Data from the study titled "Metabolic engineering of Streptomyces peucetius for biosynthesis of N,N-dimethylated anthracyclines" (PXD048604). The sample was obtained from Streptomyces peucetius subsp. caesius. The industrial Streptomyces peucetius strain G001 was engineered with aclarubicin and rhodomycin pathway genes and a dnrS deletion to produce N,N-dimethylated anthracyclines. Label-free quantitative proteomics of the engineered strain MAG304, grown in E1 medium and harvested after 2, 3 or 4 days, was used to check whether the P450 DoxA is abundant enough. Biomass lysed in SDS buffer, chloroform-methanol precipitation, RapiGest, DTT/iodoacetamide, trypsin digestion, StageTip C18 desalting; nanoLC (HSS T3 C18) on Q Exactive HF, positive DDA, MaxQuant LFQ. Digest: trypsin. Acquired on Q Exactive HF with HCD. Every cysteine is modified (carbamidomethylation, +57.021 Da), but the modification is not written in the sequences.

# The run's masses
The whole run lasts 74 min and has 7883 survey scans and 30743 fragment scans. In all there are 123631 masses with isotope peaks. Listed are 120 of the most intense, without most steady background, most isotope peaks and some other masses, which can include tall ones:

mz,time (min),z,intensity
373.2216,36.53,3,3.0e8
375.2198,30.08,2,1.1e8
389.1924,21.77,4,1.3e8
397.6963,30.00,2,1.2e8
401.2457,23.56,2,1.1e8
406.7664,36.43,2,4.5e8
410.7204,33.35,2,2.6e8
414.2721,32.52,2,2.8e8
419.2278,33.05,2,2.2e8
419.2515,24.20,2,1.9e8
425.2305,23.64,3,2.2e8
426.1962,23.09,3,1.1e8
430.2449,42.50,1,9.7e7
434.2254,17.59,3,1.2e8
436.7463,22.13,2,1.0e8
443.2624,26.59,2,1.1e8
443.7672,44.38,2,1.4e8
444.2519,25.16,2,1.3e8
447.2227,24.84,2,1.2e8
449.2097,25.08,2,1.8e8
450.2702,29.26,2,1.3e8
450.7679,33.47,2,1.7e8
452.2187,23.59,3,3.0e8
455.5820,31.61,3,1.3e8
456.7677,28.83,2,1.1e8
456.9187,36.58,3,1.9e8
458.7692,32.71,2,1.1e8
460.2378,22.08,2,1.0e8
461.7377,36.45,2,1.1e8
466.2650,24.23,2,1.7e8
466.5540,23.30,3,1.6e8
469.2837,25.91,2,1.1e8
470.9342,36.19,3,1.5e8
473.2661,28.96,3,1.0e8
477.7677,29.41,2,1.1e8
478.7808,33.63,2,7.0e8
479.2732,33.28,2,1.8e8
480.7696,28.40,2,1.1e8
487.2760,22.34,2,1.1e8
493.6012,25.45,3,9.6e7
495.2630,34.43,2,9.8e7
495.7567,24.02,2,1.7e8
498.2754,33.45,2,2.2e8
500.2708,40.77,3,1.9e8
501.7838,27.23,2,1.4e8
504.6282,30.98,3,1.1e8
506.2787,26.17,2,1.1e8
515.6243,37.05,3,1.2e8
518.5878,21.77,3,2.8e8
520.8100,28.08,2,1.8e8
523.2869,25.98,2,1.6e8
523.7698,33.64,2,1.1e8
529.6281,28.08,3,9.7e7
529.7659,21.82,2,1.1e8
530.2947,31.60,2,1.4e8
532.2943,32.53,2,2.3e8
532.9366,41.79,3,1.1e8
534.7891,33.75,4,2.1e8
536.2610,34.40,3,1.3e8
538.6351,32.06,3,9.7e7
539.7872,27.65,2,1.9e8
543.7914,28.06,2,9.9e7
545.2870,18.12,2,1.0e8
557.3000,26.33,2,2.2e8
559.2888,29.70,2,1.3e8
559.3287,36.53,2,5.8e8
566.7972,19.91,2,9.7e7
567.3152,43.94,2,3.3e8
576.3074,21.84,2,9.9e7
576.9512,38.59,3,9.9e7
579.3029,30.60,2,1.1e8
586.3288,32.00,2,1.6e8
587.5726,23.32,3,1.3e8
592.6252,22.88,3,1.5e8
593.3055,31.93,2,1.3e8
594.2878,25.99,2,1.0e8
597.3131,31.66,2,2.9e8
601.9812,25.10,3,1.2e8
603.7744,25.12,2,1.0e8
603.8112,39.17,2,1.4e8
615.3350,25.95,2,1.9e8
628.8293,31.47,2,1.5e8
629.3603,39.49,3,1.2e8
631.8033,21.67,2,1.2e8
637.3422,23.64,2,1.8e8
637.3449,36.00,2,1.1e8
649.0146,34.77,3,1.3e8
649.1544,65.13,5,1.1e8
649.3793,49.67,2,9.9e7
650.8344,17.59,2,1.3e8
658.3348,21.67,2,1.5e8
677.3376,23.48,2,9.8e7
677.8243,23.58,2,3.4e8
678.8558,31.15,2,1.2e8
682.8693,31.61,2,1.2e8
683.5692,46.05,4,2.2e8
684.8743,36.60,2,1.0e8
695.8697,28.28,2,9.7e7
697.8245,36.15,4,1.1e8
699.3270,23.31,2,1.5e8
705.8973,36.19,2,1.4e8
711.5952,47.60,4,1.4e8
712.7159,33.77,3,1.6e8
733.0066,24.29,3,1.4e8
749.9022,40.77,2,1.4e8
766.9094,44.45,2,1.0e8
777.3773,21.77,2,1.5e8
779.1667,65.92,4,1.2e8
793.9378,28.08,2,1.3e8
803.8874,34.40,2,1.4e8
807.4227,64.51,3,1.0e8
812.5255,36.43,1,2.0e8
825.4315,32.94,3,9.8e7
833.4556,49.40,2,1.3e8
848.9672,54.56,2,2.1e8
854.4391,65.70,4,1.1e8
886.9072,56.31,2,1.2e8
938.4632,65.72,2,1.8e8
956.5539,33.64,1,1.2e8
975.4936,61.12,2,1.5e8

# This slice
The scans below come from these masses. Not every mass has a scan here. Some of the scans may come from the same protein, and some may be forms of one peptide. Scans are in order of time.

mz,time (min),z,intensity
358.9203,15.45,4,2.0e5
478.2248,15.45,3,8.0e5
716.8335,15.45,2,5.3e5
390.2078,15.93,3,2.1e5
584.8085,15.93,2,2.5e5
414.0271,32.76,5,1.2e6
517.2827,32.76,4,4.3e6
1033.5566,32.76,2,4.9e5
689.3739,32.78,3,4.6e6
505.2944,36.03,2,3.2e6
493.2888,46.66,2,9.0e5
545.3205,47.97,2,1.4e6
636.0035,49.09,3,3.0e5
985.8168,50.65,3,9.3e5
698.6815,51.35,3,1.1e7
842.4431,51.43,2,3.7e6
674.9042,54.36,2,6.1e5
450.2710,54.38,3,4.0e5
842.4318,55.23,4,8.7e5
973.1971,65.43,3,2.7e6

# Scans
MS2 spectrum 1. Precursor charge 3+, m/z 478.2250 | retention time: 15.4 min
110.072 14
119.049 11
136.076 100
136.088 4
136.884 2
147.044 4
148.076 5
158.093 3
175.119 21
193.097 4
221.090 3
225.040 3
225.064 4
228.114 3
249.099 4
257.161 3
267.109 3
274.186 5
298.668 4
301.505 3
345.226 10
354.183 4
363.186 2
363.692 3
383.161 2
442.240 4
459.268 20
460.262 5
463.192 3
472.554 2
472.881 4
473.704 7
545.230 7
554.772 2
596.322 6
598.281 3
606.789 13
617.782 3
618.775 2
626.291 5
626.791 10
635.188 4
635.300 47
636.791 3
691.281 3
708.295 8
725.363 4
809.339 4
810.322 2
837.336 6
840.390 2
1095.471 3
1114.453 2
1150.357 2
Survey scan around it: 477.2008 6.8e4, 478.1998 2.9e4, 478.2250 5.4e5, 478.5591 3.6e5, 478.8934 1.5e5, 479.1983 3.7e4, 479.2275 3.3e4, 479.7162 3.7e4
Candidate sequences:
1. YGSERDEHNAVR, 0.99
Protein: Aminomethyltransferase (gcvT, A0ABY6IFS1)
Annotation: 110.072 (imm(H)) | 136.076 (imm(Y)) | 158.093 (y1-NH3) | 175.119 (y1) | 193.097 (a2) | 221.090 (b2) | 249.099 (internal-EH-H2O) | 257.161 (y2-NH3) | 267.109 (internal-EH) | 274.186 (y2) | 298.668 (y5^2+) | 345.226 (y3) | 354.183 (y6-H2O^2+) | 363.186 (y6^2+) | 442.240 (y4-NH3) | 459.268 (y4) | 472.554 (p-NH3^3+) | 596.322 (y5) | 598.281 (y10-NH3^2+) | 606.789 (y10^2+) | 626.291 (y11-H2O^2+) | 626.791 (y11-NH3^2+) | 635.300 (y11^2+) | 691.281 (b6-NH3) | 708.295 (b6) | 725.363 (y6) | 809.339 (a7) | 837.336 (b7) | 840.390 (y7)

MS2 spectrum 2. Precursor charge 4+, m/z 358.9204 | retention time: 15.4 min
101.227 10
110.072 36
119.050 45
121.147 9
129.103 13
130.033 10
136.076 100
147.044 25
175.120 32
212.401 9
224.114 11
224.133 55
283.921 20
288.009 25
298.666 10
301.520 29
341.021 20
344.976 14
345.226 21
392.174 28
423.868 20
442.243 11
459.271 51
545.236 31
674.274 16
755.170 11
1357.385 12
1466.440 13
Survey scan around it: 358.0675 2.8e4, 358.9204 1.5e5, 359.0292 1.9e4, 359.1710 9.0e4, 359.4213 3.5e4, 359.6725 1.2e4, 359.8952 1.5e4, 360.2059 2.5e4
The same neutral mass as scan 1, in a different charge state and at about the same time. Recurring here: that scan's y1, y3, y4 and y5^2+.
Candidate sequences:
1. YGSERDEHNAVR, 0.90
Protein: Aminomethyltransferase (gcvT, A0ABY6IFS1)
Annotation: 110.072 (imm(H)) | 136.076 (imm(Y)) | 175.120 (y1) | 298.666 (y5^2+) | 345.226 (y3) | 423.868 (y11^3+) | 442.243 (y4-NH3) | 459.271 (y4)

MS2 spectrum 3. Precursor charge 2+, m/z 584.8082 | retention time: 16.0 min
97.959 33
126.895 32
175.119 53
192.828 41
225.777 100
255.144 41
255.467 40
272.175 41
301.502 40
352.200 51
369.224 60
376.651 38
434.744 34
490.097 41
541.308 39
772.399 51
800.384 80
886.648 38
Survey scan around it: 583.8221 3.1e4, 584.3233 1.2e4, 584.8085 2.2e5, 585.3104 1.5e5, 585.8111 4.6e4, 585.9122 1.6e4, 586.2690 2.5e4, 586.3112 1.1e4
Candidate sequences:
1. AAERAETAPPR, 0.90
Protein: Aminomethyltransferase (gcvT, A0ABY6IFS1)
Annotation: 175.119 (y1) | 255.144 (y2-NH3) | 272.175 (y2) | 352.200 (y3-NH3) | 369.224 (y3) | 541.308 (y5) | 772.399 (a8) | 800.384 (b8)

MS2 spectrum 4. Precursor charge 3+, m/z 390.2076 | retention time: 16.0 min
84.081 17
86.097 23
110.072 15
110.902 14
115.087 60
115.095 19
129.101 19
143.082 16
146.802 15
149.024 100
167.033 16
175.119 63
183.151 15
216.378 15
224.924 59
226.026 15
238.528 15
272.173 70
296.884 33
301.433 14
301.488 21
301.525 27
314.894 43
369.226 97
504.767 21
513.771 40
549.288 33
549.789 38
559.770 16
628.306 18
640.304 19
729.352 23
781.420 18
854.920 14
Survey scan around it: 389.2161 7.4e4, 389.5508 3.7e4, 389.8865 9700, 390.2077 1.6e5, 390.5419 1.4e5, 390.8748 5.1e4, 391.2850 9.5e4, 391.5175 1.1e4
The same neutral mass as scan 3, at another charge and at about the same time. The peaks in common include scan 3's y1, y2 and y3.
Candidate sequences:
1. AAERAETAPPR, 0.99
Protein: Aminomethyltransferase (gcvT, A0ABY6IFS1)
Annotation: 115.087 (a2) | 143.082 (b2) | 175.119 (y1) | 272.173 (y2) | 369.226 (y3) | 504.767 (y9-H2O^2+) | 513.771 (y9^2+) | 549.288 (y10^2+) | 549.789 (y10^2+ isotope) | 628.306 (b6) | 729.352 (b7)

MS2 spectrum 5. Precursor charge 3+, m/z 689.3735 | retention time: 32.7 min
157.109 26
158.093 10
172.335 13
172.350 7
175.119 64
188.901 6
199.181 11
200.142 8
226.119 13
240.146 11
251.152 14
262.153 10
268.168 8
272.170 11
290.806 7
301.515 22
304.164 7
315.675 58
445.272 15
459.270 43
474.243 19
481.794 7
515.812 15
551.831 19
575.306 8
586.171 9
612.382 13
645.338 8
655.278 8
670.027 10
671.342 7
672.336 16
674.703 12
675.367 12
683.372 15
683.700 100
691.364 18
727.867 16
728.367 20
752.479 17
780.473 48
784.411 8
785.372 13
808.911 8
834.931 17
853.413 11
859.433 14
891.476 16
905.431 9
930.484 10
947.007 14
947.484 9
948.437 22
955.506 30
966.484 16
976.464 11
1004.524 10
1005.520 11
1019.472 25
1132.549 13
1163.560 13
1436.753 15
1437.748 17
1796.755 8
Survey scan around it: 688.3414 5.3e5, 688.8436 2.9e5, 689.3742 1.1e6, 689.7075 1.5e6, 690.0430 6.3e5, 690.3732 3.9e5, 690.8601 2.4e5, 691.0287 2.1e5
Candidate sequences:
1. RQLTIPAHLAYGDRGAGGGR, 0.99
Annotation: 157.109 (y1-H2O) | 158.093 (y1-NH3) | 175.119 (y1) | 251.152 (internal-HL) | 315.675 (y7^2+) | 459.270 (b8^2+) | 474.243 (y6) | 515.812 (b9^2+) | 612.382 (b5) | 683.372 (p-H2O^3+) | 683.700 (p-NH3^3+) | 727.867 (y15^2+) | 728.367 (y15^2+ isotope) | 752.479 (a7) | 780.473 (b7) | 784.411 (y16^2+) | 785.372 (y9-NH3) | 834.931 (y17^2+) | 891.476 (y18^2+) | 948.437 (y10-NH3) | 955.506 (y19^2+) | 1019.472 (y11-NH3) | 1132.549 (y12-NH3)

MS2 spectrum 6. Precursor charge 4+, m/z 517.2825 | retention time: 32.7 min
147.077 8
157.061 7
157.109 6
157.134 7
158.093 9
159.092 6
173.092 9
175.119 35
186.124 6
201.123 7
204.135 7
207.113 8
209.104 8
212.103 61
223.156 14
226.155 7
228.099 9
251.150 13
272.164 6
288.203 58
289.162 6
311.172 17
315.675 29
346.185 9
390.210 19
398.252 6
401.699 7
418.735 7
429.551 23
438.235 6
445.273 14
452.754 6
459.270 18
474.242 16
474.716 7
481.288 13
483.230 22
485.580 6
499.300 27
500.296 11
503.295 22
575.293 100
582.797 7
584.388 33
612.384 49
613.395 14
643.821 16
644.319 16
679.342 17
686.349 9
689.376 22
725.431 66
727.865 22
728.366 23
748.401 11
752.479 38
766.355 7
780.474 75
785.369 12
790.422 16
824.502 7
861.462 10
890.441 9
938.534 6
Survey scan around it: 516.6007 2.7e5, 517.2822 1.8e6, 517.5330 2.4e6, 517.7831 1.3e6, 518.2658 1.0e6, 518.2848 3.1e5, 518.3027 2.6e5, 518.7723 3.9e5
Same neutral mass as scan 5, at another charge and at about the same time. Recurring here: scan 5's b5, b7, b8^2+, y1, y6, y7^2+ and y15^2+.
Candidate sequences:
1. RQLTIPAHLAYGDRGAGGGR, 0.99
Annotation: 157.109 (y1-H2O) | 158.093 (y1-NH3) | 175.119 (y1) | 209.104 (internal-AH) | 223.156 (internal-HL-CO) | 251.150 (internal-HL) | 289.162 (y3) | 315.675 (y7^2+) | 346.185 (y4) | 398.252 (b3) | 401.699 (y9^2+) | 429.551 (y13^3+) | 459.270 (b8^2+) | 474.242 (y6) | 474.716 (y10-NH3^2+) | 481.288 (b4-H2O) | 483.230 (y10^2+) | 485.580 (y15^3+) | 499.300 (b4) | 575.293 (y12^2+) | 584.388 (a5) | 612.384 (b5) | 643.821 (y13^2+) | 644.319 (y13^2+ isotope) | 679.342 (y14^2+) | 689.376 (p^3+) | 727.865 (y15^2+) | 728.366 (y15^2+ isotope) | 752.479 (a7) | 780.474 (b7) | 785.369 (y9-NH3)

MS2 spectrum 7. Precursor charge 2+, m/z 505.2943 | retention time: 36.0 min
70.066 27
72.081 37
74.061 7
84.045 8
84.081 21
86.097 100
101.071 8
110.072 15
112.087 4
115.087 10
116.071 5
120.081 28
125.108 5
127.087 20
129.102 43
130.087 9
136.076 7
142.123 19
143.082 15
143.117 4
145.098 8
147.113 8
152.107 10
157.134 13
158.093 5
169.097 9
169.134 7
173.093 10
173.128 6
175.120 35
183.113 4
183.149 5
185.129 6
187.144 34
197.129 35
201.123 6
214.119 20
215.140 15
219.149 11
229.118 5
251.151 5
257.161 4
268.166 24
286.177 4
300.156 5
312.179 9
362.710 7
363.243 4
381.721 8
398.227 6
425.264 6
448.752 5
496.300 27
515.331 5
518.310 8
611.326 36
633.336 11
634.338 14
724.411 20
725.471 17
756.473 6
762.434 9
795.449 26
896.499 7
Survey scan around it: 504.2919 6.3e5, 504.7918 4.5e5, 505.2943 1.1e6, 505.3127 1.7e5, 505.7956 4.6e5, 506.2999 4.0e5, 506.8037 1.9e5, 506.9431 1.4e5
Candidate sequences:
1. LTALDALHR, 0.99
Protein: Aminomethyltransferase (gcvT, A0ABY6IFS1)
Annotation: 74.061 (imm(T)) | 86.097 (imm(L/I)) | 110.072 (imm(H)) | 112.087 (imm(R-NH3)) | 145.098 (internal-TA-CO) | 157.134 (internal-AL-CO) | 158.093 (y1-NH3) | 173.093 (internal-TA) | 175.120 (y1) | 185.129 (internal-AL) | 187.144 (a2) | 197.129 (b2-H2O) | 201.123 (internal-LD-CO) | 215.140 (b2) | 229.118 (internal-LD) | 251.151 (internal-LH) | 268.166 (b3-H2O) | 286.177 (b3) | 300.156 (internal-ALD) | 312.179 (y2) | 362.710 (y6^2+) | 398.227 (y7^2+) | 425.264 (y3) | 448.752 (y8^2+) | 496.300 (y4) | 611.326 (y5) | 724.411 (y6) | 795.449 (y7) | 896.499 (y8)

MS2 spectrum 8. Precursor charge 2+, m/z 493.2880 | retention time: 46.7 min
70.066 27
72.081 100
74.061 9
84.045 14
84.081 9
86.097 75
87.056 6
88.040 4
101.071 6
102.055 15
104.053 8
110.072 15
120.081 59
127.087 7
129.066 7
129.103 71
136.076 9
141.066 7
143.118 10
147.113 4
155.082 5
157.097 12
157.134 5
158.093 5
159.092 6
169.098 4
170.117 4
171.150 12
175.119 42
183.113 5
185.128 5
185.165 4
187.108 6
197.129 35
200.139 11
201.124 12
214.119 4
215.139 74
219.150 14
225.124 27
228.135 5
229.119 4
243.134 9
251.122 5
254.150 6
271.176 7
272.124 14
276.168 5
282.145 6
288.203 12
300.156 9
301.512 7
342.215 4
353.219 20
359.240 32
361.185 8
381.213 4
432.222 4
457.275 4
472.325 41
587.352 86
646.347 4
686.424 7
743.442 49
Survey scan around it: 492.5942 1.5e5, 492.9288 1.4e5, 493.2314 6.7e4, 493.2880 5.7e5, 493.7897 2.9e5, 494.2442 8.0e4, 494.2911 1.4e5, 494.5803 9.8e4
Candidate sequences:
1. ELGVDIALR, 0.99
Protein: DNA topoisomerase (ATP-hydrolyzing) (OGH68_27810, A0ABY6IFD4)
Annotation: 72.081 (imm(V)) | 84.045 (imm(E-H2O)) | 86.097 (imm(L/I)) | 88.040 (imm(D)) | 102.055 (a1) | 129.103 (internal-GV-CO) | 157.097 (internal-GV) | 157.134 (internal-IA-CO) | 158.093 (y1-NH3) | 175.119 (y1) | 185.128 (internal-IA) | 201.124 (internal-DI-CO) | 215.139 (a2) | 225.124 (b2-H2O) | 229.119 (internal-DI) | 243.134 (b2) | 271.176 (y2-NH3) | 272.124 (internal-GVD) | 282.145 (b3-H2O) | 288.203 (y2) | 300.156 (b3) | 342.215 (y3-NH3) | 359.240 (y3) | 381.213 (b4-H2O) | 472.325 (y4) | 587.352 (y5) | 686.424 (y6) | 743.442 (y7)

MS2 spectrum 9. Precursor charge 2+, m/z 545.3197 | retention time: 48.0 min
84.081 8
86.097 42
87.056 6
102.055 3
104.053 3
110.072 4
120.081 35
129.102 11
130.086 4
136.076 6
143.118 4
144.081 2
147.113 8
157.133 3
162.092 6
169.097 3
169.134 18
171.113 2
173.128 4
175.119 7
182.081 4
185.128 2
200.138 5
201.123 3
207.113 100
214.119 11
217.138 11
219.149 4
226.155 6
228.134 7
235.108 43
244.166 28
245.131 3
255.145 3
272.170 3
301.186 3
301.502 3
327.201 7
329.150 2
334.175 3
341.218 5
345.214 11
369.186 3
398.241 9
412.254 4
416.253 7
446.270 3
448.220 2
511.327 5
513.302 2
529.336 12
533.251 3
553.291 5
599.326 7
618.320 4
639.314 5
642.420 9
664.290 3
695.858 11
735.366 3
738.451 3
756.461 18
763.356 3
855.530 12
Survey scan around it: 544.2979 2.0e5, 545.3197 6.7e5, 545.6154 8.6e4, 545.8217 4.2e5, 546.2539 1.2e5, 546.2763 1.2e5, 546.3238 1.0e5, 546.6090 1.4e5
Candidate sequences:
1. SFVNIIATPK, 0.99
Protein: DNA topoisomerase (ATP-hydrolyzing) (OGH68_27810, A0ABY6IFD4)
Annotation: 84.081 (imm(K-NH3)) | 86.097 (imm(L/I)) | 87.056 (imm(N)) | 120.081 (imm(F)) | 129.102 (y1-H2O) | 130.086 (y1-NH3) | 147.113 (y1) | 157.133 (internal-IA-CO) | 185.128 (internal-IA) | 200.138 (internal-NI-CO) | 207.113 (a2) | 214.119 (internal-VN) | 226.155 (y2-H2O) | 228.134 (internal-NI) | 235.108 (b2) | 244.166 (y2) | 327.201 (y3-H2O) | 334.175 (b3) | 341.218 (internal-NII) | 345.214 (y3) | 398.241 (y4-H2O) | 412.254 (internal-NIIA) | 416.253 (y4) | 448.220 (b4) | 511.327 (y5-H2O) | 529.336 (y5) | 642.420 (y6) | 738.451 (y7-H2O) | 756.461 (y7) | 855.530 (y8)

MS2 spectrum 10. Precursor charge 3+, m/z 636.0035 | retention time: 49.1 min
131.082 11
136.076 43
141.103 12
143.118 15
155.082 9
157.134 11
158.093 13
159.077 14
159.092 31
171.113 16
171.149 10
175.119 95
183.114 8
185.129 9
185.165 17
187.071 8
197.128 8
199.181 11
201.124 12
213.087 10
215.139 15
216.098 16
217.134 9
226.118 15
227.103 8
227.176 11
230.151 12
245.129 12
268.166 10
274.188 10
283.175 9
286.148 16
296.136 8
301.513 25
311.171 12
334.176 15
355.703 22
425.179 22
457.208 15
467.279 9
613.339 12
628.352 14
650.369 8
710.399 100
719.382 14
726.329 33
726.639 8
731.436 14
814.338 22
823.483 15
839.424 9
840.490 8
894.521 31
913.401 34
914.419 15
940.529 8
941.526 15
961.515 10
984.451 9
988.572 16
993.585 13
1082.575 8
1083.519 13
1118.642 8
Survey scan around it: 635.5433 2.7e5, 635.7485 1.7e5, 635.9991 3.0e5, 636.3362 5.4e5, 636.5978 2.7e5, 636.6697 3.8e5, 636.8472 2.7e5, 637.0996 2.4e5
Candidate sequences:
1. GTHEPYEVVALPFYKR, 0.99
Protein: Aminomethyltransferase (gcvT, A0ABY6IFS1)
Annotation: 131.082 (a2) | 136.076 (imm(Y)) | 143.118 (internal-VA-CO) | 157.134 (internal-AL-CO) | 158.093 (y1-NH3) | 159.077 (b2) | 171.113 (internal-VA) | 175.119 (y1) | 185.129 (internal-AL) | 217.134 (internal-PF-CO) | 227.103 (internal-EP) | 245.129 (internal-PF) | 296.136 (b3) | 355.703 (y5^2+) | 425.179 (b4) | 457.208 (b8^2+) | 710.399 (y5) | 814.338 (b7) | 823.483 (y6) | 894.521 (y7) | 913.401 (b8) | 993.585 (y8) | 1083.519 (b10)

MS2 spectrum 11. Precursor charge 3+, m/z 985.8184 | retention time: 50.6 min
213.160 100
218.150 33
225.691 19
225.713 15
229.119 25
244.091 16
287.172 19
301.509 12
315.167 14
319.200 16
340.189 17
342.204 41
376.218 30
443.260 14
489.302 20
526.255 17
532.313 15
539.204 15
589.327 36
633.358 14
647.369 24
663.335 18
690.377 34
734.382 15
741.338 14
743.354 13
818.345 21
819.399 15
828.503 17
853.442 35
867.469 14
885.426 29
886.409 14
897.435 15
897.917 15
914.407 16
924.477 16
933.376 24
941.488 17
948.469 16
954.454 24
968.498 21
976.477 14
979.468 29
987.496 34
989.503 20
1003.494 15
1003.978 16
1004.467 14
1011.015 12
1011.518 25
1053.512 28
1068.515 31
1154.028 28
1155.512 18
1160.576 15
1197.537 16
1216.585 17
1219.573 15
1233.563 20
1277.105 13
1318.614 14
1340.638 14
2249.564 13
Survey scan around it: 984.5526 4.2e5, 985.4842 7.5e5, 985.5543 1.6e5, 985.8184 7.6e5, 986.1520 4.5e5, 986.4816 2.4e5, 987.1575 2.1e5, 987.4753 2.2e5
Candidate sequences:
1. LADCRSDDVERSELFIVEGDSALGTAK isolated at M+2, 0.90
Protein: DNA topoisomerase (ATP-hydrolyzing) (OGH68_27810, A0ABY6IFD4)
Annotation: 218.150 (y2) | 319.200 (y3) | 342.204 (internal-IVE) | 376.218 (y4) | 489.302 (y5) | 647.369 (y7) | 818.345 (b7) | 885.426 (y24^3+) | 933.376 (b8) | 948.469 (y10) | 979.468 (p-NH3^3+) | 1003.494 (b17^2+) | 1011.015 (y19^2+) | 1011.518 (y19^2+ isotope) | 1154.028 (b20^2+) | 1160.576 (y22-H2O^2+) | 1197.537 (b21^2+) | 1318.614 (y24-H2O^2+)

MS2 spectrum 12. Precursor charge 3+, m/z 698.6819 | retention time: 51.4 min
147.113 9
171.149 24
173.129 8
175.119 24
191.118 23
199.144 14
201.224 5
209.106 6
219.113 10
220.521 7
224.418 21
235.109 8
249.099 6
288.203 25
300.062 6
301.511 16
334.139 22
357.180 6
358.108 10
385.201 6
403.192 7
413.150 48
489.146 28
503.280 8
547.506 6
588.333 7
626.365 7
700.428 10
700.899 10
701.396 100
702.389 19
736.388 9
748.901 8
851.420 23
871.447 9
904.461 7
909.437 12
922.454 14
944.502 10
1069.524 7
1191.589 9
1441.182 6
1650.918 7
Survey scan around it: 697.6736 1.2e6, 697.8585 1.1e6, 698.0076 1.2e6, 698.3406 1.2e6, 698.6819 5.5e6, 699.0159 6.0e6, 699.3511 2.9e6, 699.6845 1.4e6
Candidate sequences: unidentified

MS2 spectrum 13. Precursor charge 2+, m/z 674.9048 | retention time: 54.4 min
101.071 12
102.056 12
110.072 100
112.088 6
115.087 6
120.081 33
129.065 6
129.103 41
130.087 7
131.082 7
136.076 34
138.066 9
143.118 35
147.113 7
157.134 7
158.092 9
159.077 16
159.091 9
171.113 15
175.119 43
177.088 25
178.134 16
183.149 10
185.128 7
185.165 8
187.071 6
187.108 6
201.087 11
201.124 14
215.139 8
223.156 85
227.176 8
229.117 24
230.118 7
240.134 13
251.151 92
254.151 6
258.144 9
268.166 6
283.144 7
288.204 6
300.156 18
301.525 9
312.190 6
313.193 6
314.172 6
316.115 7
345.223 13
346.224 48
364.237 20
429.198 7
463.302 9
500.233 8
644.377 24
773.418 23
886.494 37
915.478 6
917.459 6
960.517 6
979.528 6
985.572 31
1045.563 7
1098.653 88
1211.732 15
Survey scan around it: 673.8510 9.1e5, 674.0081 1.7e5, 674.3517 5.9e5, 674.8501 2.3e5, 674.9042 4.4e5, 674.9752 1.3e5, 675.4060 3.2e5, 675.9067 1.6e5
Candidate sequences:
1. HLLVLEGLEAVR, 0.99
Protein: DNA topoisomerase (ATP-hydrolyzing) (OGH68_27810, A0ABY6IFD4)
Annotation: 102.056 (imm(E)) | 110.072 (imm(H)) | 112.088 (imm(R-NH3)) | 143.118 (internal-GL-CO) | 158.092 (y1-NH3) | 159.077 (internal-EG-CO) | 171.113 (internal-GL) | 175.119 (y1) | 187.071 (internal-EG) | 201.087 (internal-EA) | 223.156 (a2) | 227.176 (internal-LL) | 251.151 (b2) | 300.156 (internal-LEG) | 314.172 (y6-NH3^2+) | 345.223 (y3) | 346.224 (b3-H2O) | 364.237 (b3) | 429.198 (internal-EGLE) | 463.302 (b4) | 644.377 (y6) | 773.418 (y7) | 886.494 (y8) | 985.572 (y9) | 1098.653 (y10) | 1211.732 (y11)

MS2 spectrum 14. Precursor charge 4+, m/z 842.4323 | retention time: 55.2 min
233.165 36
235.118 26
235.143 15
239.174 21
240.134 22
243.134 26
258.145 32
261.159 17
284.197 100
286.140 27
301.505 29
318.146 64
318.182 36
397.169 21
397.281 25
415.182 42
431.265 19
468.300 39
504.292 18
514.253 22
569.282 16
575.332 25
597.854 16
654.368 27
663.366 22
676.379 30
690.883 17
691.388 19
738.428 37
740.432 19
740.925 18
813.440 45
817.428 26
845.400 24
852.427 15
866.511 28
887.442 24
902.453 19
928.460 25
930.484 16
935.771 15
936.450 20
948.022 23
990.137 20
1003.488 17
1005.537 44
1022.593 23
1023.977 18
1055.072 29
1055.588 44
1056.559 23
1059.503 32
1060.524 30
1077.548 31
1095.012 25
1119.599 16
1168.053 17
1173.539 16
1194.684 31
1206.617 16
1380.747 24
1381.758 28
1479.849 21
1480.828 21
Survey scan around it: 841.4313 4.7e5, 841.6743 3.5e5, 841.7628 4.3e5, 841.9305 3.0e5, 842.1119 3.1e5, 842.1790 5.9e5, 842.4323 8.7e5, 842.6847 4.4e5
Candidate sequences:
1. AVILYGGEKVFAAGADIKEMQNMDHTAMVVR isolated at M+2, 0.90
Annotation: 284.197 (b3) | 318.182 (internal-VFA) | 397.281 (b4) | 504.292 (y4) | 575.332 (y5) | 676.379 (y6) | 813.440 (y7) | 845.400 (y14^2+) | 928.460 (y8) | 935.771 (y26^3+) | 990.137 (y27^3+) | 1059.503 (y9) | 1168.053 (y21^2+) | 1173.539 (y10)

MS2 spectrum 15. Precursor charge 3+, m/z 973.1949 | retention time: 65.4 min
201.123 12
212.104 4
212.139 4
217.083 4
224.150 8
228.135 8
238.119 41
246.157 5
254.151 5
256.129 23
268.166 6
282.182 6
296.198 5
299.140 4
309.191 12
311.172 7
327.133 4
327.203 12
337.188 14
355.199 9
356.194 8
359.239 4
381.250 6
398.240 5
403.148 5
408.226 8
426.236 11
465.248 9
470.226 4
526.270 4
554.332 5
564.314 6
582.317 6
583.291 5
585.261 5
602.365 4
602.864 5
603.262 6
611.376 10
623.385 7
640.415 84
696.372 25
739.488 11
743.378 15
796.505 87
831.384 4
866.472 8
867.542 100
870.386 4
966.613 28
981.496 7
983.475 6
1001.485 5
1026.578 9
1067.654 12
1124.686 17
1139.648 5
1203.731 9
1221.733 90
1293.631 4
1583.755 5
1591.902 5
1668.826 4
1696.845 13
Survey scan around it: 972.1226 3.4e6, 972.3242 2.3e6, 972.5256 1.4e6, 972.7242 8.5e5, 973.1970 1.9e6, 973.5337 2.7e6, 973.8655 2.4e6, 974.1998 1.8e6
Candidate sequences:
1. SLTDADLDGLKYYAGLPGTVAGVPALIAR, 0.99
Protein: Aminomethyltransferase (gcvT, A0ABY6IFS1)
Annotation: 201.123 (b2) | 217.083 (internal-TD) | 228.135 (internal-VAG) | 238.119 (internal-PGT-H2O) | 246.157 (y2) | 254.151 (internal-GVP) | 256.129 (internal-PGT) | 268.166 (internal-GLP) | 282.182 (internal-PAL) | 299.140 (internal-YY-CO) | 327.133 (internal-YY) | 327.203 (internal-VAGV) | 355.199 (internal-PGTV) | 359.239 (y3) | 381.250 (internal-VPAL) | 403.148 (internal-TDAD) | 426.236 (internal-PGTVA) | 470.226 (b5-H2O) | 526.270 (internal-KYYA) | 554.332 (y12-NH3^2+) | 585.261 (b6-H2O) | 602.365 (y13-H2O^2+) | 602.864 (y13-NH3^2+) | 603.262 (b6) | 611.376 (y13^2+) | 623.385 (y6-NH3) | 640.415 (y6) | 739.488 (y7) | 796.505 (y8) | 831.384 (b8) | 867.542 (y9) | 870.386 (b9-H2O) | 966.613 (y10) | 983.475 (b10-H2O) | 1001.485 (b10) | 1067.654 (y11) | 1124.686 (y12) | 1203.731 (y13-H2O) | 1221.733 (y13) | 1583.755 (b15) | 1696.845 (b16)

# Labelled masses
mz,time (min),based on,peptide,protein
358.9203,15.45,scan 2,YGSERDEHNAVR,gcvT
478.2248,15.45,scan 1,YGSERDEHNAVR,gcvT
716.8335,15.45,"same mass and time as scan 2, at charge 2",YGSERDEHNAVR,gcvT
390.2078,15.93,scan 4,AAERAETAPPR,gcvT
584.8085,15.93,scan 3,AAERAETAPPR,gcvT
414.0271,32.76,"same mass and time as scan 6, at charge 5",RQLTIPAHLAYGDRGAGGGR,-
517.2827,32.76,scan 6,RQLTIPAHLAYGDRGAGGGR,-
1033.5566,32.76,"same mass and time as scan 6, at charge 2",RQLTIPAHLAYGDRGAGGGR,-
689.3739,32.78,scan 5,RQLTIPAHLAYGDRGAGGGR,-
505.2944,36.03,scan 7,LTALDALHR,gcvT
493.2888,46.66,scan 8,ELGVDIALR,DNA topoisomerase (ATP-hydrolyzing) (A0ABY6IFD4)
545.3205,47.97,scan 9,SFVNIIATPK,DNA topoisomerase (ATP-hydrolyzing) (A0ABY6IFD4)
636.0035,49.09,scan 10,GTHEPYEVVALPFYKR,gcvT
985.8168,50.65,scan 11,LADCRSDDVERSELFIVEGDSALGTAK isolated at M+2,DNA topoisomerase (ATP-hydrolyzing) (A0ABY6IFD4)
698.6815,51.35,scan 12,no label,-
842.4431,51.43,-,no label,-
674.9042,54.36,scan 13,HLLVLEGLEAVR,DNA topoisomerase (ATP-hydrolyzing) (A0ABY6IFD4)
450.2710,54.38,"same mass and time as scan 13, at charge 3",HLLVLEGLEAVR,DNA topoisomerase (ATP-hydrolyzing) (A0ABY6IFD4)
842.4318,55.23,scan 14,AVILYGGEKVFAAGADIKEMQNMDHTAMVVR isolated at M+2,-
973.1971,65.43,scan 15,SLTDADLDGLKYYAGLPGTVAGVPALIAR,gcvT

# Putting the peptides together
- Scans 1, 2, 3, 4, 7, 10 and 15: 5 peptides of Aminomethyltransferase (gcvT, A0ABY6IFS1). These scans cover residues 7-15, 33-44, 161-189, 279-289 and 354-369 of its 371 residues.
- Scans 8, 9, 11 and 13: 4 peptides of DNA topoisomerase (ATP-hydrolyzing) (OGH68_27810, A0ABY6IFD4). These scans cover residues 26-37, 305-313, 324-333 and 467-493 of its 705 residues.